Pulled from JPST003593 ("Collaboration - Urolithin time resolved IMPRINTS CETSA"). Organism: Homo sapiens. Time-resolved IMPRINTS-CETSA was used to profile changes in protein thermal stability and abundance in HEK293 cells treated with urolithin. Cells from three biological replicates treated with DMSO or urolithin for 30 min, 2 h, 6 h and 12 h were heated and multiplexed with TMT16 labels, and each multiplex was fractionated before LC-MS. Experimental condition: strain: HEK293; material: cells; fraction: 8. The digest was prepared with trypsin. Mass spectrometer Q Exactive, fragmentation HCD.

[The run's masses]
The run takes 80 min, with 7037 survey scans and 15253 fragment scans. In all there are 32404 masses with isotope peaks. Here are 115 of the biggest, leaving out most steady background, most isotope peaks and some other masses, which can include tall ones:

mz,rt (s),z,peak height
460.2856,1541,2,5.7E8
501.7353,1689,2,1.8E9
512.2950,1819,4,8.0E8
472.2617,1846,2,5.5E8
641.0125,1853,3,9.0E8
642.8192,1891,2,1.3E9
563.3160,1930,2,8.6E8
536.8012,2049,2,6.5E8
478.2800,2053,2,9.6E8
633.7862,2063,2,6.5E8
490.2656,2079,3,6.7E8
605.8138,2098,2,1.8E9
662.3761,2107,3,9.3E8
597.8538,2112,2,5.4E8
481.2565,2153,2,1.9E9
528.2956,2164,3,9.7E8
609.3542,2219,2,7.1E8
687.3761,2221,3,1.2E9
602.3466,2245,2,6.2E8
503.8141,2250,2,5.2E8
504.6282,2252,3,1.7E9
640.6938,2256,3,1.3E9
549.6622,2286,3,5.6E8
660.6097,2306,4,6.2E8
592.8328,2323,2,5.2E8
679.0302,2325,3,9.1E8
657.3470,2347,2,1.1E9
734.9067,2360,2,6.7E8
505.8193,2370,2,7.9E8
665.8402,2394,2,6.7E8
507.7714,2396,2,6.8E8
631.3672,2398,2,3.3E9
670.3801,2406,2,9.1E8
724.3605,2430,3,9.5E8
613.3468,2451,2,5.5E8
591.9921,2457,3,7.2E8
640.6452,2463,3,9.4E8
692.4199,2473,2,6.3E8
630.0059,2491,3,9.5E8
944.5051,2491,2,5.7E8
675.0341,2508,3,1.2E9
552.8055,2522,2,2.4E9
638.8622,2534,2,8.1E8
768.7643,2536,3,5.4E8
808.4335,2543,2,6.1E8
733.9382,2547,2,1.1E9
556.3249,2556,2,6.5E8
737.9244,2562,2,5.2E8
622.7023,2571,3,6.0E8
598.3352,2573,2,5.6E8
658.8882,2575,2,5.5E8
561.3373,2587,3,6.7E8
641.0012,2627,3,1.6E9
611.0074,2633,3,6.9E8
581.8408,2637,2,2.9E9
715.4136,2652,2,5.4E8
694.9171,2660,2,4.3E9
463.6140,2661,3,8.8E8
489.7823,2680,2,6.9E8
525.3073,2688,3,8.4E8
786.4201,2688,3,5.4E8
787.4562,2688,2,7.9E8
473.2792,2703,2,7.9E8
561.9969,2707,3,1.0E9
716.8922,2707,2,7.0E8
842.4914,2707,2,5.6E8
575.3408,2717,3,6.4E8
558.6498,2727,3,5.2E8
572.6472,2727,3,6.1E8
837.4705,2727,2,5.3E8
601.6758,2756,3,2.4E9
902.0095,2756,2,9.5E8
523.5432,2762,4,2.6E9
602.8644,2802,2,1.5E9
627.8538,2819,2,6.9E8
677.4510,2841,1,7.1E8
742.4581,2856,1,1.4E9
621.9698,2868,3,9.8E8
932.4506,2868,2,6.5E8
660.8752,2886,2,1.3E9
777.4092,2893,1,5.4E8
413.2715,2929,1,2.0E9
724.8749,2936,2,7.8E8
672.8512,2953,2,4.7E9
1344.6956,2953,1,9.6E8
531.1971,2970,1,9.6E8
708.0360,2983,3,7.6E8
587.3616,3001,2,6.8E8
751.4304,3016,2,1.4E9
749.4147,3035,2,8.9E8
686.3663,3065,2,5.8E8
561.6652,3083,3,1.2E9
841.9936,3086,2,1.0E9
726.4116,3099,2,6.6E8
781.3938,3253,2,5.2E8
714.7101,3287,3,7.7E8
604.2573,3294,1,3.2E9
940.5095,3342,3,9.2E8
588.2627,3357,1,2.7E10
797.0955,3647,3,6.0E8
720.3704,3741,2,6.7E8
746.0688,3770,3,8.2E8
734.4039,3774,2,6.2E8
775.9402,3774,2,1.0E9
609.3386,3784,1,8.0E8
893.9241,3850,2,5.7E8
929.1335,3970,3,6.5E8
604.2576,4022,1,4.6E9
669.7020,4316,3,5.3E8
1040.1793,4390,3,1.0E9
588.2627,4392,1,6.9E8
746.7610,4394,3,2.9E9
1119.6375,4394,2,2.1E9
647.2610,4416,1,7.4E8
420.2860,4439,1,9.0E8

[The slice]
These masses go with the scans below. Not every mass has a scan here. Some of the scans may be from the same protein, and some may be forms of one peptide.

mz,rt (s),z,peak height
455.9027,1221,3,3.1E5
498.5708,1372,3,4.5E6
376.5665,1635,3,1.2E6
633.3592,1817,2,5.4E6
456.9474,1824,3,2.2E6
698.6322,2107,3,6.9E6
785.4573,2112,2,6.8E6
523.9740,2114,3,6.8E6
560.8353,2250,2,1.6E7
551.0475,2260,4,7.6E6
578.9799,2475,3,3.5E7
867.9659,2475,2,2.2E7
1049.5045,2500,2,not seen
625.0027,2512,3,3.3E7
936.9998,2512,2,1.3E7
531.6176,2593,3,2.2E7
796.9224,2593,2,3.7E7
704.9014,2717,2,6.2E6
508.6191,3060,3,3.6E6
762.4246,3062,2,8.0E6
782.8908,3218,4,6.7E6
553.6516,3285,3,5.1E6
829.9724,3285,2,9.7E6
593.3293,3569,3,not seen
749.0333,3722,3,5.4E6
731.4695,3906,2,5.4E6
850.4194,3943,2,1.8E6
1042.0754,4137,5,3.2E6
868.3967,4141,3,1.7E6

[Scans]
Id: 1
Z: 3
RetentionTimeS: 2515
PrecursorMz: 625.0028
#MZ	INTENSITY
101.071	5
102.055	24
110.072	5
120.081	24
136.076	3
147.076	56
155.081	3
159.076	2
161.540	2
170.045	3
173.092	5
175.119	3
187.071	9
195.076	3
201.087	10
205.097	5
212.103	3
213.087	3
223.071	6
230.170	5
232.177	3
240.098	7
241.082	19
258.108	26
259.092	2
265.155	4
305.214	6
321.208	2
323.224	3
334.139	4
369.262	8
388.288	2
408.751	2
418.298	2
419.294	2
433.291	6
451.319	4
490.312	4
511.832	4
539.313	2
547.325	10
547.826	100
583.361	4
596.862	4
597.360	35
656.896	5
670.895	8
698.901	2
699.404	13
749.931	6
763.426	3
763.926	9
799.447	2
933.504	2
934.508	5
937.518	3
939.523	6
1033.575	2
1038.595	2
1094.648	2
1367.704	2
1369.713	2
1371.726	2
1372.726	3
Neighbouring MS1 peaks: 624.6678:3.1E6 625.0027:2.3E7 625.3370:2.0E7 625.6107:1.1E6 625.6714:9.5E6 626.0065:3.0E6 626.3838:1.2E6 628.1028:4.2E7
Interpretation: (tmtpro)-K(tmtpro)QNDVFGEAEQ (0.99)
Protein: Rab GDP dissociation inhibitor alpha (GDI1, P31150)
Ion assignments:
y1	147.076
b1^2	369.262
b2^2	433.291
b3^2	490.312
b4	1094.648
b4^2	547.826
b5^2	597.360
b6^2	670.895
b7^2	699.404
b8^2	763.926
b9^2	799.447
y2-H2O	258.108
y2-NH3	259.092
b4-NH3^2	539.313
internal GE-CO	159.076
internal EA-CO	173.092
internal GE	187.071
internal EA	201.087
internal FG	205.097
internal FGE	334.139
Q immonium	101.071
E immonium	102.055
F immonium	120.081
intact tag	305.214

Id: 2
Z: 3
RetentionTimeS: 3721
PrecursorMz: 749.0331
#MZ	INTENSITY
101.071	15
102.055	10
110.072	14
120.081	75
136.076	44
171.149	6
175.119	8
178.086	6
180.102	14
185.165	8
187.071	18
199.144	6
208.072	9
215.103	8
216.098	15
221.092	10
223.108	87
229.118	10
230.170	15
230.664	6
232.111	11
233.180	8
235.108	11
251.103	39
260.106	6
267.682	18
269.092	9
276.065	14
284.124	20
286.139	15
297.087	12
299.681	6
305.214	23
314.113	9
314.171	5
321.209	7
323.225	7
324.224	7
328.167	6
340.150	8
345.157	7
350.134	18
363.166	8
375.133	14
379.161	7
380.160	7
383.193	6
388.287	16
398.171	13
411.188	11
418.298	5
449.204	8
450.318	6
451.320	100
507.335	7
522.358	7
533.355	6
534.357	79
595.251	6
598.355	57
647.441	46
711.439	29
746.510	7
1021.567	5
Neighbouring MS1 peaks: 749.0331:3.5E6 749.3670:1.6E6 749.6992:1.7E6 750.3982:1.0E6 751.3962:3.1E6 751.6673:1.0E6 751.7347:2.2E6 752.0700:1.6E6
Interpretation: SYFSQYGEVVDC(cam)VIM(ox)K(tmtpro) (0.55)
Protein: DAZ-associated protein 1 (DAZAP1, Q96EP5), if the peptide is right
Ion assignments:
y1	451.320
y2	598.355
y2^2	299.681
y3	711.439
b2	251.103
b3	398.171
y2-CH4SO	534.357
y2-CH4SO^2	267.682
y3-CH4SO	647.441
y4-CH4SO	746.510
y6-CH4SO	1021.567
b3-H2O	380.160
b5-H2O	595.251
a2	223.108
internal VV-CO	171.149
internal GE	187.071
internal VV	199.144
internal VD	215.103
internal SQ	216.098
internal YG	221.092
internal EV	229.118
internal C(cam)V-CO	232.111
internal FS	235.108
internal C(cam)V	260.106
internal DC(cam)	276.065
internal GEV	286.139
internal VVD	314.171
internal FSQ-H2O	345.157
internal YGE	350.134
internal FSQ	363.166
internal VDC(cam)	375.133
internal SQY	379.161
internal YGEV	449.204
Q immonium	101.071
E immonium	102.055
F immonium	120.081
Y immonium	136.076
intact tag	305.214

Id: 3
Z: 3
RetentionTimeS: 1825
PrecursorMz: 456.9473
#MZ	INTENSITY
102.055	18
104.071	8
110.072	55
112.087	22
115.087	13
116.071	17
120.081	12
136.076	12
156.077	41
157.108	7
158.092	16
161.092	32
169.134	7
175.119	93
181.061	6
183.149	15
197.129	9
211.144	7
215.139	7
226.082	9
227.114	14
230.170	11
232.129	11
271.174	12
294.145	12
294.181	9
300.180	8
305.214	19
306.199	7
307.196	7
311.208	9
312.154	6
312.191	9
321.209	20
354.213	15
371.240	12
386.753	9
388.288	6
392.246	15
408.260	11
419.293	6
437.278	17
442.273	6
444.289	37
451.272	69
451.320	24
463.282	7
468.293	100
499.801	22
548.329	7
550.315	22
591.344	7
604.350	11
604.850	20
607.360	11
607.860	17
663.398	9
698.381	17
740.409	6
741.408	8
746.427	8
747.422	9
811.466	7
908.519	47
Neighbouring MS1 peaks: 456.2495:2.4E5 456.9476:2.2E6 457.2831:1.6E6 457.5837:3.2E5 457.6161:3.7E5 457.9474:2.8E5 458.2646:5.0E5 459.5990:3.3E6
Interpretation: (tmtpro)-RPLTEPPVR (0.99)
Protein: UBX domain-containing protein 7 (UBXN7, O94888)
Ion assignments:
y1	175.119
y3	371.240
y4	468.293
y6	698.381
y7	811.466
y8	908.519
b4^2	386.753
b5^2	451.272
b6^2	499.801
b7^2	548.329
y1-H2O	157.108
y1-NH3	158.092
y3-NH3	354.213
b2-NH3^2	271.174
b5-H2O^2	442.273
internal PPV	294.181
internal PLT	312.191
E immonium	102.055
R-NH3 immonium	112.087
intact tag	305.214

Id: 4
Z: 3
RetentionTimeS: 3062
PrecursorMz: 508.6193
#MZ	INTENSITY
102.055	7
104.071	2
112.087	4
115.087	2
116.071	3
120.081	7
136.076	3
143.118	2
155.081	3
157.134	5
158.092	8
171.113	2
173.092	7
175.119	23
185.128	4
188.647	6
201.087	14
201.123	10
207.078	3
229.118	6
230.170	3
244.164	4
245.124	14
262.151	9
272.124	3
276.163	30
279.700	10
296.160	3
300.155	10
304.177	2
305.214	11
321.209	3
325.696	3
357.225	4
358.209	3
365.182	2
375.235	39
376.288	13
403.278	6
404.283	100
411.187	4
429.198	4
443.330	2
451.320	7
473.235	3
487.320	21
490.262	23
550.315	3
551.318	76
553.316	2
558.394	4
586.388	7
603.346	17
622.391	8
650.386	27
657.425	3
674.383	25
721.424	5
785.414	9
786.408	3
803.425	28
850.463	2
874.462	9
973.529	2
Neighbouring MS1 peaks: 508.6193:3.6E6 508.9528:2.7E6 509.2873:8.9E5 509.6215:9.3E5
Interpretation: (tmtpro)-VM(ox)VAEALDISR (0.99)
Protein: Succinate--CoA ligase [GDP-forming] subunit beta, mitochondrial (SUCLG2, Q96I99)
Ion assignments:
y1	175.119
y2	262.151
y3	375.235
y4	490.262
y5	603.346
y6	674.383
y7	803.425
y8	874.462
y9	973.529
b1	404.283
b2	551.318
b3	650.386
b4	721.424
b5	850.463
y1-NH3	158.092
y2-NH3	245.124
y3-H2O	357.225
y3-NH3	358.209
y4-NH3	473.235
y7-H2O	785.414
b2-CH4SO	487.320
b3-CH4SO	586.388
b4-CH4SO	657.425
a1	376.288
a3	622.391
internal VA-CO	143.118
internal AL-CO	157.134
internal VA	171.113
internal AE-CO	173.092
internal AL	185.128
internal AE	201.087
internal IS	201.123
internal LD	229.118
internal AEA	272.124
internal VAE	300.155
internal EALD	429.198
E immonium	102.055
R-NH3 immonium	112.087
intact tag	305.214

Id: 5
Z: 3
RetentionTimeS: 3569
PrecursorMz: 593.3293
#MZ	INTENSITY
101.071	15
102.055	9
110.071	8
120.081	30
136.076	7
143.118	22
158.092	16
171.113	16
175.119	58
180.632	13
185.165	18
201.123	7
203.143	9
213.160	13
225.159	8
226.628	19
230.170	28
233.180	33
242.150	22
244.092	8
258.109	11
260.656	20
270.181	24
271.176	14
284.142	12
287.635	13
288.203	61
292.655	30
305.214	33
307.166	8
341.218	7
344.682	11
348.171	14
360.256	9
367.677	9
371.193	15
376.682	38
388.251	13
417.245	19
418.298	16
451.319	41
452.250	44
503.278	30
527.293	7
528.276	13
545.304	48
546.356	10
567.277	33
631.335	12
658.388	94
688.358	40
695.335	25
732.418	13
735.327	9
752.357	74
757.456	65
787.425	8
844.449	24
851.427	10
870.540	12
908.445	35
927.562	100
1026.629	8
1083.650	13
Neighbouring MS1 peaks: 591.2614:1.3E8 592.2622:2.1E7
Interpretation: (tmtpro)-M(ox)DQGVGLVLQELR (0.99)
Protein: N-sulphoglucosamine sulphohydrolase (SGSH, P51688)
Ion assignments:
y1	175.119
y2	288.203
y3	417.245
y4	545.304
y5	658.388
y6	757.456
y7	870.540
y8	927.562
y9	1026.629
y10	1083.650
b1	452.250
b2	567.277
b3	695.335
b4	752.357
b5	851.427
b6	908.445
y1-NH3	158.092
y2-NH3	271.176
y4-H2O	527.293
y4-NH3	528.276
b2-CH4SO	503.278
b3-CH4SO	631.335
b4-CH4SO	688.358
b4-NH3	735.327
b5-CH4SO	787.425
b6-CH4SO	844.449
internal GL-CO	143.118
internal GL	171.113
internal LV-CO	185.165
internal LV	213.160
internal LQ	242.150
internal DQ	244.092
internal QE	258.109
internal VGL	270.181
internal VLQ	341.218
internal LQE	371.193
Q immonium	101.071
E immonium	102.055
intact tag	305.214

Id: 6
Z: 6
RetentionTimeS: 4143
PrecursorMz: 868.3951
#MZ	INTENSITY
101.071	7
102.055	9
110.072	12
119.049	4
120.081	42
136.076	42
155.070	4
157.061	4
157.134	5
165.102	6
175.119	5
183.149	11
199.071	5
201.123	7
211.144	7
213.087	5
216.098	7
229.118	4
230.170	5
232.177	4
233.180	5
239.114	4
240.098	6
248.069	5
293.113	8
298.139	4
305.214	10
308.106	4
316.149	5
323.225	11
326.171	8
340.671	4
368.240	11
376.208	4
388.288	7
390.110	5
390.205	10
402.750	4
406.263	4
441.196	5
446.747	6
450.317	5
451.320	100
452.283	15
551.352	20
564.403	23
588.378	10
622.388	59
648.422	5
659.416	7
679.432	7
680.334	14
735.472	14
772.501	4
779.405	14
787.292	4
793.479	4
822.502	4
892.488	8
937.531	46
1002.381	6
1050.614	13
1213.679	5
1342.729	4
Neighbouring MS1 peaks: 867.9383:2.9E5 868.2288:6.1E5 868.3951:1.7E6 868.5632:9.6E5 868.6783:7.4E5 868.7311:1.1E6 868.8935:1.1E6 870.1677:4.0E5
Interpretation: (tmtpro)-FVAISDLYEPIDDGC(cam)ESQVFC(cam)SC(cam)SYDATTHFETTC(cam)NDIK(tmtpro) as its M+2 isotope (0.50) or (tmtpro)-FVAISDLYEPIDDGC(cam)ESQ(deam)VFC(cam)SC(cam)SYDATTHFETTC(cam)NDIK(tmtpro) as its M+1 isotope (0.20) or (tmtpro)-FVAISDLYEPIDDGC(cam)ESQVFC(cam)SC(cam)SYDATTHFETTC(cam)N(deam)DIK(tmtpro) as its M+1 isotope (0.15)
The 1 Da shift has two readings: isotope or deamidation.
Protein: Rab GDP dissociation inhibitor alpha (GDI1, P31150)
Ion assignments (top candidate):
y1	451.320
y2	564.403
y3	679.432
y4	793.479
b1	452.283
b2	551.352
b3	622.388
b4	735.472
b5	822.502
b6	937.531
b7	1050.614
b8	1213.679
b9	1342.729
internal PI-CO	183.149
internal IS	201.123
internal PI	211.144
internal SQ	216.098
internal DL	229.118
internal TH	239.114
internal C(cam)S	248.069
internal YE	293.113
internal ISD-H2O	298.139
internal FC(cam)	308.106
internal ISD	316.149
internal PID	326.171
internal C(cam)ND	390.110
internal PIDD	441.196
Q immonium	101.071
E immonium	102.055
H immonium	110.072
F immonium	120.081
Y immonium	136.076
intact tag	305.214

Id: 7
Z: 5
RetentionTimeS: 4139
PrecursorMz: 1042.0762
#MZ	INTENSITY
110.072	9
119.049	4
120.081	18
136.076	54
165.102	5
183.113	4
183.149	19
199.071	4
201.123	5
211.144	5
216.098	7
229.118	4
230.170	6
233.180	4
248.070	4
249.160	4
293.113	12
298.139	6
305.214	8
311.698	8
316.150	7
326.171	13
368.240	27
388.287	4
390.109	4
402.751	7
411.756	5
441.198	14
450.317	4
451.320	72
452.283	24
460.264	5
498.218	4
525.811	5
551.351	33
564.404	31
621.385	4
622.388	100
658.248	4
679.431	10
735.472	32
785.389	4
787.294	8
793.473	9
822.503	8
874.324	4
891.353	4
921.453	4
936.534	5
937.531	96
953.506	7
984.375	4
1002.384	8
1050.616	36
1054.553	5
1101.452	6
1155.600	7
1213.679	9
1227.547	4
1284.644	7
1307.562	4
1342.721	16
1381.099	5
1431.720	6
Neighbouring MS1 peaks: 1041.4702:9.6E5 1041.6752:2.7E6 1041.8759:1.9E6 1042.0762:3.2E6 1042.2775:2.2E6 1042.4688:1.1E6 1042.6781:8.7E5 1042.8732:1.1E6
Interpretation: (tmtpro)-FVAISDLYEPIDDGC(cam)ESQVFC(cam)SC(cam)SYDATTHFETTC(cam)NDIK(tmtpro) as its M+3 isotope (0.98)
Protein: Rab GDP dissociation inhibitor alpha (GDI1, P31150)
Ion assignments:
y1	451.320
y2	564.404
y3	679.431
y4	793.473
y5	953.506
y6	1054.553
y7	1155.600
y8	1284.644
y9	1431.720
y13^2	921.453
y18^2	1227.547
y19^2	1307.562
y20^2	1381.099
b1	452.283
b2	551.351
b3	622.388
b4	735.472
b5	822.503
b6	937.531
b7	1050.616
b8	1213.679
b9	1342.721
internal IS-H2O	183.113
internal PI-CO	183.149
internal IS	201.123
internal PI	211.144
internal SQ	216.098
internal DL	229.118
internal C(cam)S	248.070
internal YE	293.113
internal ISD-H2O	298.139
internal ISD	316.150
internal PID	326.171
internal C(cam)ND	390.109
internal PIDD	441.198
internal PIDDG	498.218
internal PIDDGC(cam)	658.248
H immonium	110.072
F immonium	120.081
Y immonium	136.076
intact tag	305.214

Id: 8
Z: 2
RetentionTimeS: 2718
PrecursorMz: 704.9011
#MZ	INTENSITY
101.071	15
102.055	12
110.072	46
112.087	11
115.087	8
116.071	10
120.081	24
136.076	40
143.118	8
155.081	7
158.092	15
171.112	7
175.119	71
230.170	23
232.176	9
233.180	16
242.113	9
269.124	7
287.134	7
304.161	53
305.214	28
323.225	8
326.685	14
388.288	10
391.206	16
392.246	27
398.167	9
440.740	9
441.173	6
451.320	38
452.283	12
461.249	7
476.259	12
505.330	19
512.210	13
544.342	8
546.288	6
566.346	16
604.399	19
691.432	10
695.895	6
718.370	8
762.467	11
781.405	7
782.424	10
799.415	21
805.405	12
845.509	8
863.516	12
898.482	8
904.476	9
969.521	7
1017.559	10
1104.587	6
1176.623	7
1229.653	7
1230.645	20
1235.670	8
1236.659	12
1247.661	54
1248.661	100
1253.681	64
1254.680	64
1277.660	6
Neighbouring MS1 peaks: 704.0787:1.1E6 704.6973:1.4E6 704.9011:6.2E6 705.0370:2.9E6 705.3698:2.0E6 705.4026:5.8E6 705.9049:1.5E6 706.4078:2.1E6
Interpretation: (tmtpro)-SLVSATLEER (0.99)
Protein: Biliverdin reductase A (BLVRA, P53004)
Ion assignments:
y1	175.119
y2	304.161
y4	546.288
y6	718.370
y7	805.405
y8	904.476
y9	1017.559
b1	392.246
b2	505.330
b3	604.399
b4	691.432
b5	762.467
b6	863.516
y1-NH3	158.092
y2-NH3	287.134
b6-H2O	845.509
p-H2O^2	695.895
E immonium	102.055
R-NH3 immonium	112.087
intact tag	305.214

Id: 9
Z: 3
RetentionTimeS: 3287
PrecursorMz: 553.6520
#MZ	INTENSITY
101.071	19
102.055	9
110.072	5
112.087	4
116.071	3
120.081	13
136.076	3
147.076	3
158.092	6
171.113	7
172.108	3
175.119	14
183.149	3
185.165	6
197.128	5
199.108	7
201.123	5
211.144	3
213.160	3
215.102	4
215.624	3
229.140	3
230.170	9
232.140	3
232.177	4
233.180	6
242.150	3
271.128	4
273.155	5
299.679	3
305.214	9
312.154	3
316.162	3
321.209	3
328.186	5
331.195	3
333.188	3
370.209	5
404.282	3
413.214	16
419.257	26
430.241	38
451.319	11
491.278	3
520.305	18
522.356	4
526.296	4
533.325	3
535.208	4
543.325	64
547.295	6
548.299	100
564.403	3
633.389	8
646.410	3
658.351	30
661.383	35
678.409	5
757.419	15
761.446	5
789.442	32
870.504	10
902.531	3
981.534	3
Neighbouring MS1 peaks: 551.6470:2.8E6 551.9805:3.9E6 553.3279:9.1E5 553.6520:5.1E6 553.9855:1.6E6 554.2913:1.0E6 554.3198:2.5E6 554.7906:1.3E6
Interpretation: (tmtpro)-NELQLVDLPTGR (0.99)
Protein: WD repeat-containing protein 11 (WDR11, Q9BZH6)
Ion assignments:
y1	175.119
y2	232.140
y3	333.188
y4	430.241
y4^2	215.624
y5	543.325
y6	658.351
y7	757.419
y8	870.504
b1	419.257
b2	548.299
b3	661.383
b4	789.442
b5	902.531
y1-NH3	158.092
y3-NH3	316.162
y4-NH3	413.214
y5-NH3	526.296
y7-H2O^2	370.209
y9-NH3	981.534
a2	520.305
a3	633.389
a4	761.446
internal PT-CO	171.113
internal LP-CO	183.149
internal LV-CO	185.165
internal PT	199.108
internal LP	211.144
internal LV	213.160
internal VD	215.102
internal LQ	242.150
internal LVD	328.186
Q immonium	101.071
E immonium	102.055
R-NH3 immonium	112.087
intact tag	305.214

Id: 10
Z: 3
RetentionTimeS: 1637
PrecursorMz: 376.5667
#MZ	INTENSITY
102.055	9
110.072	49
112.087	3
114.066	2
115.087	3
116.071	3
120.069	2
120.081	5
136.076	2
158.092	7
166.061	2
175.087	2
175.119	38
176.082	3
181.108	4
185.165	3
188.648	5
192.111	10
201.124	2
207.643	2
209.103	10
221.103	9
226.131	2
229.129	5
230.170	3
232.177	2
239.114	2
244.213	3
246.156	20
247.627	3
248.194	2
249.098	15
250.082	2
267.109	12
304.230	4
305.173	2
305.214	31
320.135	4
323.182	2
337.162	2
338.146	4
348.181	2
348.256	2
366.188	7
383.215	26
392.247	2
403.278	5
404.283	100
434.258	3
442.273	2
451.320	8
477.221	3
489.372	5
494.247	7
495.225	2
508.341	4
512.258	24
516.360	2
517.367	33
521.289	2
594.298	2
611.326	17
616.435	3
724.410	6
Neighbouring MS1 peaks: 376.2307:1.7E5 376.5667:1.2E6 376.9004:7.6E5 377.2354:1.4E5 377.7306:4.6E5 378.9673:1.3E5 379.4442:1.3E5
Interpretation: (tmtpro)-VIVEHAR (0.99)
Protein: Serine/arginine-rich splicing factor 4 (SRSF4, Q08170) (or a close relative)
Ion assignments:
y1	175.119
y2	246.156
y3	383.215
y3^2	192.111
y4	512.258
y5	611.326
y6	724.410
b1	404.283
b2	517.367
b3	616.435
y1-NH3	158.092
y2-NH3	229.129
y3-NH3	366.188
y4-H2O	494.247
y4-H2O^2	247.627
y5-NH3	594.298
a2	489.372
internal HA-CO	181.108
internal HA	209.103
internal EH-CO	239.114
internal EH-H2O	249.098
internal EH	267.109
internal EHA-H2O	320.135
internal EHA	338.146
E immonium	102.055
H immonium	110.072
R-NH3 immonium	112.087
intact tag	305.214

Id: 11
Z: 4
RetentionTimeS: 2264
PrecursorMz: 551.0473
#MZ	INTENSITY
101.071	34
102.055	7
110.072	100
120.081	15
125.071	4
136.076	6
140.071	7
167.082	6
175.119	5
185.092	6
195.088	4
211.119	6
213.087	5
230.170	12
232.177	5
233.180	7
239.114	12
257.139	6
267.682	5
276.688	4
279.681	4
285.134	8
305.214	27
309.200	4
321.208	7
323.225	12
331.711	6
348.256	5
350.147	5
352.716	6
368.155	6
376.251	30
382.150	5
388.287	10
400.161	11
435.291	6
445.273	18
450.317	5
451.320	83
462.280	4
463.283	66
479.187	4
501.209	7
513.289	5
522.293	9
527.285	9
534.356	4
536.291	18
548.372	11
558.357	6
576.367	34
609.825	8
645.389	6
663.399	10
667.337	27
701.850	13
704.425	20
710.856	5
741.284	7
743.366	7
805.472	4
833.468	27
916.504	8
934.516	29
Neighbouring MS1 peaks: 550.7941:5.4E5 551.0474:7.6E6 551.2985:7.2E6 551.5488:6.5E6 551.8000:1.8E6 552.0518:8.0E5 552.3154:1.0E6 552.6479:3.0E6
Interpretation: (tmtpro)-ASLQETHFDSTQTK(tmtpro) (0.99)
Protein: UBX domain-containing protein 7 (UBXN7, O94888)
Ion assignments:
y1	451.320
y2^2	276.688
b1	376.251
b2	463.283
b3	576.367
b4	704.425
b5	833.468
b6	934.516
b7^2	536.291
b8^2	609.825
b9^2	667.337
b10^2	710.856
y2-H2O	534.356
y2-H2O^2	267.682
y3-NH3	663.399
y3-H2O^2	331.711
b2-H2O	445.273
b3-H2O	558.357
b6-H2O	916.504
b7-H2O^2	527.285
b10-H2O^2	701.850
a1	348.256
a2	435.291
a3	548.372
a5	805.472
internal TH-CO	211.119
internal TH	239.114
internal HF-CO	257.139
internal HF	285.134
internal ETH-H2O	350.147
internal ETH	368.155
internal HFD	400.161
internal THFD	501.209
Q immonium	101.071
E immonium	102.055
H immonium	110.072
F immonium	120.081
intact tag	305.214

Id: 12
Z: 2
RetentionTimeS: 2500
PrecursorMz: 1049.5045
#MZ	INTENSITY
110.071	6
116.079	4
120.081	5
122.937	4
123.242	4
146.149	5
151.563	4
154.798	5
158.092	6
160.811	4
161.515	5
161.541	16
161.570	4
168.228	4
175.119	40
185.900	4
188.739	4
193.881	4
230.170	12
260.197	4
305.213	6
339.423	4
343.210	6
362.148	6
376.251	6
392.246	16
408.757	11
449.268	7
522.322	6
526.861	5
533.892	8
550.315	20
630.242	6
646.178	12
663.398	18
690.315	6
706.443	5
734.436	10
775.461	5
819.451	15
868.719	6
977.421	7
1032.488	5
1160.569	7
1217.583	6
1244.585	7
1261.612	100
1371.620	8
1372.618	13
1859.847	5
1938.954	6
Interpretation: no confident match

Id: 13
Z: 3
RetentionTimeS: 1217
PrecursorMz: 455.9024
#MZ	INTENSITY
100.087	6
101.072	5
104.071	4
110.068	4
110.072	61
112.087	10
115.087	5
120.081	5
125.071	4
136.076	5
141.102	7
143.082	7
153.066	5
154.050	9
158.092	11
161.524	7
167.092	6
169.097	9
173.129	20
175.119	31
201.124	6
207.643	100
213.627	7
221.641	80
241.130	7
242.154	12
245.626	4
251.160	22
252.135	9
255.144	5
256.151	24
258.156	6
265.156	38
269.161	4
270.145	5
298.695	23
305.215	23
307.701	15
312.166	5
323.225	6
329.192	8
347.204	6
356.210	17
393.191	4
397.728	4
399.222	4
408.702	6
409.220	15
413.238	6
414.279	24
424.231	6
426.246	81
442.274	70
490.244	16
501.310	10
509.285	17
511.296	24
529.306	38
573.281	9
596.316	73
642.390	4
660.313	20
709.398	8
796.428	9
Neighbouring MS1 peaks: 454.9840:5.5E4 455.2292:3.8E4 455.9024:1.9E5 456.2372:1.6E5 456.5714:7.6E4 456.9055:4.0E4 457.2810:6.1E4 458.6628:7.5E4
Interpretation: (tmtpro)-HSISM(ox)PAM(ox)R (0.99)
Protein: Isoform 3 of Tumor protein D54 (TPD52L2, O43399-3) (or a close relative)
Ion assignments:
y1	175.119
y3	393.191
y4	490.244
y4^2	245.626
b1	442.274
b1^2	221.641
b2	529.306
b2^2	265.156
b3	642.390
y1-NH3	158.092
y2-CH4SO	258.156
y2-NH3^2	153.066
y3-CH4SO	329.192
y4-CH4SO	426.246
y4-CH4SO^2	213.627
y5-CH4SO	573.281
y6-CH4SO	660.313
b2-H2O	511.296
b2-H2O^2	256.151
b4-H2O^2	356.210
a1	414.279
a2	501.310
internal PA-CO	141.102
internal PA	169.097
internal SI-CO	173.129
internal SI	201.124
H immonium	110.072
R-NH3 immonium	112.087
intact tag	305.215

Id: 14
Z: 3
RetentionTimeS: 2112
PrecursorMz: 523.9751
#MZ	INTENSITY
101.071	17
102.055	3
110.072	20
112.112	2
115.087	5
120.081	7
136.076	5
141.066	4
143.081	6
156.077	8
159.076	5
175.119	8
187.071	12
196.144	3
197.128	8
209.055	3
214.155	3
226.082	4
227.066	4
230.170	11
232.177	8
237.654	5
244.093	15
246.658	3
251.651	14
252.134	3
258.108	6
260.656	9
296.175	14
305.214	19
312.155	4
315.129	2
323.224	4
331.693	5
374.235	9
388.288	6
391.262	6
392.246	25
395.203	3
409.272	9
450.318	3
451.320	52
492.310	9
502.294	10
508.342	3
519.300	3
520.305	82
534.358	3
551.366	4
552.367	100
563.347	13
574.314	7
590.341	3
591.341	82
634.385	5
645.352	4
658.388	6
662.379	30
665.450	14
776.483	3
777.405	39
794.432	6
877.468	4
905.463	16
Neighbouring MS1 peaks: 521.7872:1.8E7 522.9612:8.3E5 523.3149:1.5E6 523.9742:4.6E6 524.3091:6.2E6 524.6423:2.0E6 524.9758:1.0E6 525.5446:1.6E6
Interpretation: (tmtpro)-SQAADQITK(tmtpro) (0.99)
Protein: Succinate--CoA ligase [GDP-forming] subunit beta, mitochondrial (SUCLG2, Q96I99)
Ion assignments:
y1	451.320
y2	552.367
y3	665.450
b1	392.246
b2	520.305
b3	591.341
b4	662.379
b5	777.405
b6	905.463
y2-H2O	534.358
y4-NH3	776.483
b2-H2O	502.294
b3-NH3	574.314
b4-NH3	645.352
a2	492.310
a3	563.347
a4	634.385
a6	877.468
internal AA-CO	115.087
internal AA	143.081
internal AD-CO	159.076
internal AD	187.071
internal DQ	244.093
internal AAD	258.108
internal ADQ	315.129
Q immonium	101.071
intact tag	305.214

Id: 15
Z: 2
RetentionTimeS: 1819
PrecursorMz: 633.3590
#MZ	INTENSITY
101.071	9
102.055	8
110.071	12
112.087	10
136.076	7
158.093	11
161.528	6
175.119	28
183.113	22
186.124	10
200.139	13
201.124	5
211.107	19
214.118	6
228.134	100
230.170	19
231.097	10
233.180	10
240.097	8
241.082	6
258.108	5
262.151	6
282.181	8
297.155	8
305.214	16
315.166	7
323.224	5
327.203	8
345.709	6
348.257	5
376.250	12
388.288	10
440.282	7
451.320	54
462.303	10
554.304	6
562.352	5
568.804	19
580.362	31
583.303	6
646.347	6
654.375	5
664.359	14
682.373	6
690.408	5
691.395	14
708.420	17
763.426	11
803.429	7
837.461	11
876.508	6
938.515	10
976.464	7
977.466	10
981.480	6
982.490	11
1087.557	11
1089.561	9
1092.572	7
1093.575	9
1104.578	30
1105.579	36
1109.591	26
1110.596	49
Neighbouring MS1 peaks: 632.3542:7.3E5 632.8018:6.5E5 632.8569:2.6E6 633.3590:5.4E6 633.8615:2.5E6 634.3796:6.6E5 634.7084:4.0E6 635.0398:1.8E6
Interpretation: (tmtpro)-ASNSVLQSR (0.90)
Protein: Myocardin-related transcription factor B (MRTFB, Q9ULH7)
Ion assignments:
y1	175.119
y2	262.151
y7	803.429
b1	376.250
b4	664.359
b5	763.426
b6	876.508
y1-NH3	158.093
b4-H2O	646.347
a1	348.257
Q immonium	101.071
R-NH3 immonium	112.087
intact tag	305.214

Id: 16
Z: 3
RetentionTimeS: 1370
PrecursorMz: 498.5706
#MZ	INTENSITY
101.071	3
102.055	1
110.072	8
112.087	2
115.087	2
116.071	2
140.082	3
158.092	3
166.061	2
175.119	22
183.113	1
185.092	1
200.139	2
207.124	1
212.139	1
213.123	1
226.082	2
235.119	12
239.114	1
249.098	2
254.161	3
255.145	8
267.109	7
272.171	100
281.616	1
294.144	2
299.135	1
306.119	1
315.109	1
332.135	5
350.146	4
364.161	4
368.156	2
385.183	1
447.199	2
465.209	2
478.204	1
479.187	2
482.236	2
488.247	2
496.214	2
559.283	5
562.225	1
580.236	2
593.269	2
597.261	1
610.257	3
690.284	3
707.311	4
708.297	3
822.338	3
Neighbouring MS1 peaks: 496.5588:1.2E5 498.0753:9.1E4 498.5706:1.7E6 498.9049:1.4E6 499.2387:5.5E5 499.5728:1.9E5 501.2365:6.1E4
Interpretation: DPHETQNLATDPR (0.99)
Protein: N-sulphoglucosamine sulphohydrolase (SGSH, P51688)
Ion assignments:
y1	175.119
y2	272.171
y4	488.247
y5	559.283
b3	350.146
b4	479.187
b5	580.236
b6	708.297
b7	822.338
y1-NH3	158.092
y2-H2O	254.161
y2-NH3	255.145
b3-H2O	332.135
b5-H2O	562.225
b5-H2O^2	281.616
b6-H2O	690.284
a2	185.092
internal PH-CO	207.124
internal PH	235.119
internal HE-CO	239.114
internal HE-H2O	249.098
internal HE	267.109
internal PHE	364.161
internal HET	368.156
internal PHET	465.209
internal HETQ	496.214
internal PHETQ	593.269
internal PHETQN	707.311
Q immonium	101.071
E immonium	102.055
H immonium	110.072
R-NH3 immonium	112.087

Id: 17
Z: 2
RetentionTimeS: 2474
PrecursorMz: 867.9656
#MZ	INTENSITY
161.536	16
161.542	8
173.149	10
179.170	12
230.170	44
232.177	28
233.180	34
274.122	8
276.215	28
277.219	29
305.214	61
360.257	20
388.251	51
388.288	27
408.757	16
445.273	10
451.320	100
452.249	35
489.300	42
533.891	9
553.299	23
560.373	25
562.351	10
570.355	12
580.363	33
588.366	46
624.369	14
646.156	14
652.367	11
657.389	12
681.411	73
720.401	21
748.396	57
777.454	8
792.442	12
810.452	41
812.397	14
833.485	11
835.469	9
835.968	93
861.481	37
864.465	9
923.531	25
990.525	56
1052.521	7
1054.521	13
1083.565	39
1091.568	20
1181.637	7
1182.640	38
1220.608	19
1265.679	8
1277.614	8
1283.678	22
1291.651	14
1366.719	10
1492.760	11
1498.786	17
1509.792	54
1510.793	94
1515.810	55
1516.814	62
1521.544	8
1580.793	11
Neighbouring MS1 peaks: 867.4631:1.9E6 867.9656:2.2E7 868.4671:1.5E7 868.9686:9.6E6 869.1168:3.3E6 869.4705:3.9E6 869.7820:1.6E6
Interpretation: (tmtpro)-M(ox)TVC(cam)LETEK(tmtpro) (0.99)
Protein: Biliverdin reductase A (BLVRA, P53004)
Ion assignments:
y1	451.320
y2	580.363
y3	681.411
y4	810.452
y5	923.531
y6	1083.565
y7	1182.640
y8	1283.678
b1	452.249
b2	553.299
b3	652.367
b4	812.397
b6	1054.521
y2-H2O	562.351
y4-H2O	792.442
y8-H2O	1265.679
b2-CH4SO	489.300
b3-CH4SO	588.366
b4-CH4SO	748.396
b5-CH4SO	861.481
b6-CH4SO	990.525
b7-CH4SO	1091.568
b8-CH4SO	1220.608
a3	624.369
p-CH4SO^2	835.968
intact tag	305.214

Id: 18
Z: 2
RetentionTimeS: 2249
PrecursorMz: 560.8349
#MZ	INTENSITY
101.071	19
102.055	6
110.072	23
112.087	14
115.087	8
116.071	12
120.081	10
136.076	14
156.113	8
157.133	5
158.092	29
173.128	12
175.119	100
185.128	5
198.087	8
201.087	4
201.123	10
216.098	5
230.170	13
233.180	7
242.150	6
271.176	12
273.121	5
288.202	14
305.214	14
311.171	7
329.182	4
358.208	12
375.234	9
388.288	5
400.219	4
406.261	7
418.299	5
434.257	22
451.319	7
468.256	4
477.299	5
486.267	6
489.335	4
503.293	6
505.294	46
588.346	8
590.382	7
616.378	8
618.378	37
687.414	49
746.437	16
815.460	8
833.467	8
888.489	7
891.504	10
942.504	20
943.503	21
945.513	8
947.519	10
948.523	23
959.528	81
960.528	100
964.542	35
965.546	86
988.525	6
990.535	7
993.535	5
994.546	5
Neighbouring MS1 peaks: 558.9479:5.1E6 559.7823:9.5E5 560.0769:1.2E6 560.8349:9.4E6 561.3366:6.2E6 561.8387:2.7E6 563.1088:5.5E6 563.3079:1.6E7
Interpretation: (tmtpro)-EALQSLR (0.99)
Protein: Golgin subfamily A member 3 (GOLGA3, Q08378) (or a close relative)
Ion assignments:
y1	175.119
y2	288.202
y3	375.234
y4	503.293
y5	616.378
y6	687.414
b1	434.257
b2	505.294
b3	618.378
b4	746.437
b5	833.467
y1-NH3	158.092
y2-NH3	271.176
y3-NH3	358.208
y4-NH3	486.267
b5-H2O	815.460
a1	406.261
a2	477.299
a3	590.382
internal LQS-H2O	311.171
internal LQS	329.182
internal ALQS	400.219
Q immonium	101.071
E immonium	102.055
R-NH3 immonium	112.087
intact tag	305.214

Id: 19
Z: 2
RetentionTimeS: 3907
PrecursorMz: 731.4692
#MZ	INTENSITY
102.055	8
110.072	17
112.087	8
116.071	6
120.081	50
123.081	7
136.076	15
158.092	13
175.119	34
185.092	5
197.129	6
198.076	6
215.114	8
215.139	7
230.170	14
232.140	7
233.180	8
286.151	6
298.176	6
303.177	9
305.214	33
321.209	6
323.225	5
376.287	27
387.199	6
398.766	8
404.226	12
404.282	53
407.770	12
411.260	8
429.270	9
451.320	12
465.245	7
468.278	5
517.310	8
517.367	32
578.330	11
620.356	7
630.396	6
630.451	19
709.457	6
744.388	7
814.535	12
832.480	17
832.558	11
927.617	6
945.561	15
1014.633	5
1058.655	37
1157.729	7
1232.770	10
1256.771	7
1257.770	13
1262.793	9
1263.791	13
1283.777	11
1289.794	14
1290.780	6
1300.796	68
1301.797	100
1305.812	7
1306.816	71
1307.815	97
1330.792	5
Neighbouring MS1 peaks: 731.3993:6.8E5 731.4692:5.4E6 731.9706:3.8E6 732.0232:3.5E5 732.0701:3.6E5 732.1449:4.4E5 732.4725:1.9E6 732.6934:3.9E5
Interpretation: (tmtpro)-VLITTLITAGR (0.99)
Protein: Helicase MOV-10 (MOV10, Q9HCE1)
Ion assignments:
y1	175.119
y2	232.140
y3	303.177
y4	404.226
y5	517.310
y6	630.396
y8	832.480
y10	1058.655
b1	404.282
b2	517.367
b3	630.451
y1-NH3	158.092
y2-NH3	215.114
y3-NH3	286.151
y4-NH3	387.199
b5-H2O	814.535
b6-H2O	927.617
a1	376.287
internal LITT	429.270
R-NH3 immonium	112.087
intact tag	305.214

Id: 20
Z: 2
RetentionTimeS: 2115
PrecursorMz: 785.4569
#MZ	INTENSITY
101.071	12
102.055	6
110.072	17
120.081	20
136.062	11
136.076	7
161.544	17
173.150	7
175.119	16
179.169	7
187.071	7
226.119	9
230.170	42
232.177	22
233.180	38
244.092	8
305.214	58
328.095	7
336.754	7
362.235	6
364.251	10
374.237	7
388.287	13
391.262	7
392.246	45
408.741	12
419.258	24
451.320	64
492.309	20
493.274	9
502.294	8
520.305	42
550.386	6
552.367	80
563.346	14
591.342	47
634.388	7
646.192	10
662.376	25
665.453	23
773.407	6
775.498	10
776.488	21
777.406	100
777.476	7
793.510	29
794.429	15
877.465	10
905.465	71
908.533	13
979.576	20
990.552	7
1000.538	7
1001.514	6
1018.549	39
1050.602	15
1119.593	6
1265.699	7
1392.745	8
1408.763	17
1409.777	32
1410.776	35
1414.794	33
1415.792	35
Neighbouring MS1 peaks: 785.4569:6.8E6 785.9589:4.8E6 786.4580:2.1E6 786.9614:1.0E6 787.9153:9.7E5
The same neutral mass as scan 14, in a different charge state and at about the same time. Recurring here: that scan's b2, b3, b4, b5, b6, y1, y2 and y3.
Interpretation: (tmtpro)-SQAADQITK(tmtpro) (0.99)
Protein: Succinate--CoA ligase [GDP-forming] subunit beta, mitochondrial (SUCLG2, Q96I99)
Ion assignments:
y1	451.320
y2	552.367
y3	665.453
y4	793.510
y5	908.533
y6	979.576
y7	1050.602
b1	392.246
b2	520.305
b3	591.342
b4	662.376
b5	777.406
b6	905.465
b7	1018.549
b8	1119.593
y4-H2O	775.498
y4-NH3	776.488
b2-H2O	502.294
b7-H2O	1000.538
b7-NH3	1001.514
a1	364.251
a2	492.309
a3	563.346
a4	634.388
a6	877.465
a7	990.552
internal AD	187.071
internal DQ	244.092
Q immonium	101.071
intact tag	305.214

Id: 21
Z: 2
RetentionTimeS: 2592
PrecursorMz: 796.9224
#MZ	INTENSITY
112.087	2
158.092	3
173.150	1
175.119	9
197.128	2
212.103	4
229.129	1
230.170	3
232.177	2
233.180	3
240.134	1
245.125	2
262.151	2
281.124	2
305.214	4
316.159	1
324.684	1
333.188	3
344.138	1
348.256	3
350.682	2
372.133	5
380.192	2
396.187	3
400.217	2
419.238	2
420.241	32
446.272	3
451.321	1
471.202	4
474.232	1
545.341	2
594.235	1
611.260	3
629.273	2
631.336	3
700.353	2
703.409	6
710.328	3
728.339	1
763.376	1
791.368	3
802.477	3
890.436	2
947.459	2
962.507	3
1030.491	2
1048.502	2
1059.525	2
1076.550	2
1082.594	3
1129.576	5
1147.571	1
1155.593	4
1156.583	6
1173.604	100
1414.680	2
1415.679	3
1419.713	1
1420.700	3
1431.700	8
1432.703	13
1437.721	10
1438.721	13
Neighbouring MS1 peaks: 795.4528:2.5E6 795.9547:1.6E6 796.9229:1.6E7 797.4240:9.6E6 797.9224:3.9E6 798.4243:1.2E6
Interpretation: (tmtpro)-DPNC(cam)VGTVLASR (0.99)
Protein: DAZ-associated protein 1 (DAZAP1, Q96EP5)
Ion assignments:
y1	175.119
y2	262.151
y3	333.188
y4	446.272
y5	545.341
y7	703.409
y8	802.477
y9	962.507
y10	1076.550
y11	1173.604
b1	420.241
b3	631.336
b4	791.368
b5	890.436
b6	947.459
b7	1048.502
b8	1147.571
y1-NH3	158.092
y2-NH3	245.125
y3-NH3	316.159
y10-NH3	1059.525
y11-H2O	1155.593
y11-NH3	1156.583
b7-H2O	1030.491
a4	763.376
internal PN	212.103
internal PNC(cam)	372.133
internal PNC(cam)V	471.202
internal PNC(cam)VGT	629.273
R-NH3 immonium	112.087
intact tag	305.214

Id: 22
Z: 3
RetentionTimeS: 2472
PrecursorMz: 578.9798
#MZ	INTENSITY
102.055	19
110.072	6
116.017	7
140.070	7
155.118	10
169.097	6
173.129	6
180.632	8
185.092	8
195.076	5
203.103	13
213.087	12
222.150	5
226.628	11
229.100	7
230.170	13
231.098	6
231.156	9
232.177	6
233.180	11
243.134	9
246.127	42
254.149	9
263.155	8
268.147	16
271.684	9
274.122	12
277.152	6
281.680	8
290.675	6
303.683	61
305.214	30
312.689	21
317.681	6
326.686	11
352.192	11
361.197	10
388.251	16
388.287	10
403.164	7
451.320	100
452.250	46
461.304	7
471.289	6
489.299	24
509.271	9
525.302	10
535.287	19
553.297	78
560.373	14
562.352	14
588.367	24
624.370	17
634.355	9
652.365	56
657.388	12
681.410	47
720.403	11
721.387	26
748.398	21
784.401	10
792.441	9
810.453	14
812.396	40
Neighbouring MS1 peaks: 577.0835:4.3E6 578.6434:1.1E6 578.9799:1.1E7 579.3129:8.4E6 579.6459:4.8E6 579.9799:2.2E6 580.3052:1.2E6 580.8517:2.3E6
Same neutral mass as scan 17, in a different charge state and at about the same time. Recurring here: scan 17's b1, b2, b3, b4, y1, y3 and y4.
Interpretation: (tmtpro)-M(ox)TVC(cam)LETEK(tmtpro) (0.99)
Protein: Biliverdin reductase A (BLVRA, P53004)
Ion assignments:
y1	451.320
y3	681.410
y4	810.453
b1	452.250
b2	553.297
b3	652.365
b4	812.396
y2-H2O	562.352
y2-H2O^2	281.680
y4-H2O	792.441
b2-CH4SO	489.299
b2-H2O	535.287
b3-CH4SO	588.367
b3-H2O	634.355
b4-CH4SO	748.398
a2	525.302
a3	624.370
a4	784.401
internal ET-CO	203.103
internal ET-H2O	213.087
internal ET	231.098
internal LE	243.134
internal C(cam)L-CO	246.127
internal C(cam)L	274.122
internal C(cam)LE	403.164
E immonium	102.055
intact tag	305.214

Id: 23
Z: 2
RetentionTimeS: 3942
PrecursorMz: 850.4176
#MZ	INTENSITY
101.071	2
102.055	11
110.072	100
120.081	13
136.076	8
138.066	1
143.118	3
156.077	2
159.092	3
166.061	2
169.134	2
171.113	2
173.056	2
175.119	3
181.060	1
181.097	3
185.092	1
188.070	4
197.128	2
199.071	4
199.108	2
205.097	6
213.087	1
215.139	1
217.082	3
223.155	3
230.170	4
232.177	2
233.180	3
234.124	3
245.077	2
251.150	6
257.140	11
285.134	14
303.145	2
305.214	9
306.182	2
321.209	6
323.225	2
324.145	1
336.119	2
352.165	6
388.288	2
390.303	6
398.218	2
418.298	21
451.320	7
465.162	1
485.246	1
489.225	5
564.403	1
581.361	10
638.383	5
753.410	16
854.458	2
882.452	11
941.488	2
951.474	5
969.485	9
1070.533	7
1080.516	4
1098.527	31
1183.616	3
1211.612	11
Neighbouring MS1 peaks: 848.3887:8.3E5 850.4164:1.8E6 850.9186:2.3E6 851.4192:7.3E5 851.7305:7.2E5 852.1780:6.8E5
Interpretation: (tmtpro)-LYGDESELHFW (0.99)
Protein: WD repeat-containing protein 11 (WDR11, Q9BZH6)
Ion assignments:
y1	205.097
y2	352.165
y3	489.225
b1	418.298
b2	581.361
b3	638.383
b4	753.410
b5	882.452
b6	969.485
b7	1098.527
b8	1211.612
b6-H2O	951.474
b7-H2O	1080.516
a1	390.303
a5	854.458
a6	941.488
a7	1070.533
a8	1183.616
internal GD	173.056
internal ES-H2O	199.071
internal ES	217.082
internal LH-CO	223.155
internal DE	245.077
internal LH	251.150
internal HF-CO	257.140
internal HF	285.134
internal YGD	336.119
internal LHF	398.218
internal YGDE	465.162
E immonium	102.055
H immonium	110.072
F immonium	120.081
Y immonium	136.076
W immonium	159.092
intact tag	305.214

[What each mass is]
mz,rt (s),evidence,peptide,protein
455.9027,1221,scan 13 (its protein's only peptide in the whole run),(tmtpro)-HSISM(ox)PAM(ox)R,TPD52L2 (or a close relative) (rests on one peptide)
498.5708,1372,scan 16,DPHETQNLATDPR,SGSH
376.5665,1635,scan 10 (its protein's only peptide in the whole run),(tmtpro)-VIVEHAR,SRSF4 (or a close relative) (rests on one peptide)
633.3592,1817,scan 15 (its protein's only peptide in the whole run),(tmtpro)-ASNSVLQSR,MRTFB (rests on one peptide)
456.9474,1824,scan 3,(tmtpro)-RPLTEPPVR,UBXN7
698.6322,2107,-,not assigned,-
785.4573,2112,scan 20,(tmtpro)-SQAADQITK(tmtpro),SUCLG2
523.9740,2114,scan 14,(tmtpro)-SQAADQITK(tmtpro),SUCLG2
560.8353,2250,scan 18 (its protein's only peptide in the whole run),(tmtpro)-EALQSLR,GOLGA3 (or a close relative) (rests on one peptide)
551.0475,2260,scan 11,(tmtpro)-ASLQETHFDSTQTK(tmtpro),UBXN7
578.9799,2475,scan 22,(tmtpro)-M(ox)TVC(cam)LETEK(tmtpro),BLVRA
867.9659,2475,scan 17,(tmtpro)-M(ox)TVC(cam)LETEK(tmtpro),BLVRA
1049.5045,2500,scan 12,not assigned,-
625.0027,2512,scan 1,(tmtpro)-K(tmtpro)QNDVFGEAEQ,GDI1
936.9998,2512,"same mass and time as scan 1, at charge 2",(tmtpro)-K(tmtpro)QNDVFGEAEQ,GDI1
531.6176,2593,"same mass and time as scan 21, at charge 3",(tmtpro)-DPNC(cam)VGTVLASR,DAZAP1
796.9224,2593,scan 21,(tmtpro)-DPNC(cam)VGTVLASR,DAZAP1
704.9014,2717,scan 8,(tmtpro)-SLVSATLEER,BLVRA
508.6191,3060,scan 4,(tmtpro)-VM(ox)VAEALDISR,SUCLG2
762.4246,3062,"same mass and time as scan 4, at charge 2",(tmtpro)-VM(ox)VAEALDISR,SUCLG2
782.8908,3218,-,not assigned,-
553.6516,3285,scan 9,(tmtpro)-NELQLVDLPTGR,WDR11
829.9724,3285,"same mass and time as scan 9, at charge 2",(tmtpro)-NELQLVDLPTGR,WDR11
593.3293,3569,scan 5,(tmtpro)-M(ox)DQGVGLVLQELR,SGSH
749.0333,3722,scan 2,SYFSQYGEVVDC(cam)VIM(ox)K(tmtpro) (uncertain),"DAZAP1, if the peptide is right"
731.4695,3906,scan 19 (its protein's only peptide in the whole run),(tmtpro)-VLITTLITAGR,MOV10 (rests on one peptide)
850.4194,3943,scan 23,(tmtpro)-LYGDESELHFW,WDR11
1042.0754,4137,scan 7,(tmtpro)-FVAISDLYEPIDDGC(cam)ESQVFC(cam)SC(cam)SYDATTHFETTC(cam)NDIK(tmtpro) as its M+3 isotope,GDI1
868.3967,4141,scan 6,(tmtpro)-FVAISDLYEPIDDGC(cam)ESQVFC(cam)SC(cam)SYDATTHFETTC(cam)NDIK(tmtpro) as its M+2 isotope (uncertain),GDI1

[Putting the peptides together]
- Scans 1, 6 and 7: 2 peptides of Rab GDP dissociation inhibitor alpha (GDI1, P31150). These scans cover residues 380-418 and 437-447 of its 447 residues.
- Scans 3 and 11: 2 peptides of UBX domain-containing protein 7 (UBXN7, O94888). These scans cover residues 296-309 and 364-372 of its 489 residues.
- Scans 4, 14 and 20: 2 peptides of Succinate--CoA ligase [GDP-forming] subunit beta, mitochondrial (SUCLG2, Q96I99). These scans cover residues 140-150 and 219-227 of its 432 residues.
- Scans 5 and 16: 2 peptides of N-sulphoglucosamine sulphohydrolase (SGSH, P51688). These scans cover residues 246-258 and 444-456 of its 502 residues.
- Scans 8, 17 and 22: 2 peptides of Biliverdin reductase A (BLVRA, P53004). These scans cover residues 184-193 and 201-209 of its 296 residues.
- Scans 9 and 23: 2 peptides of WD repeat-containing protein 11 (WDR11, Q9BZH6). These scans cover residues 545-556 and 919-929 of its 1224 residues.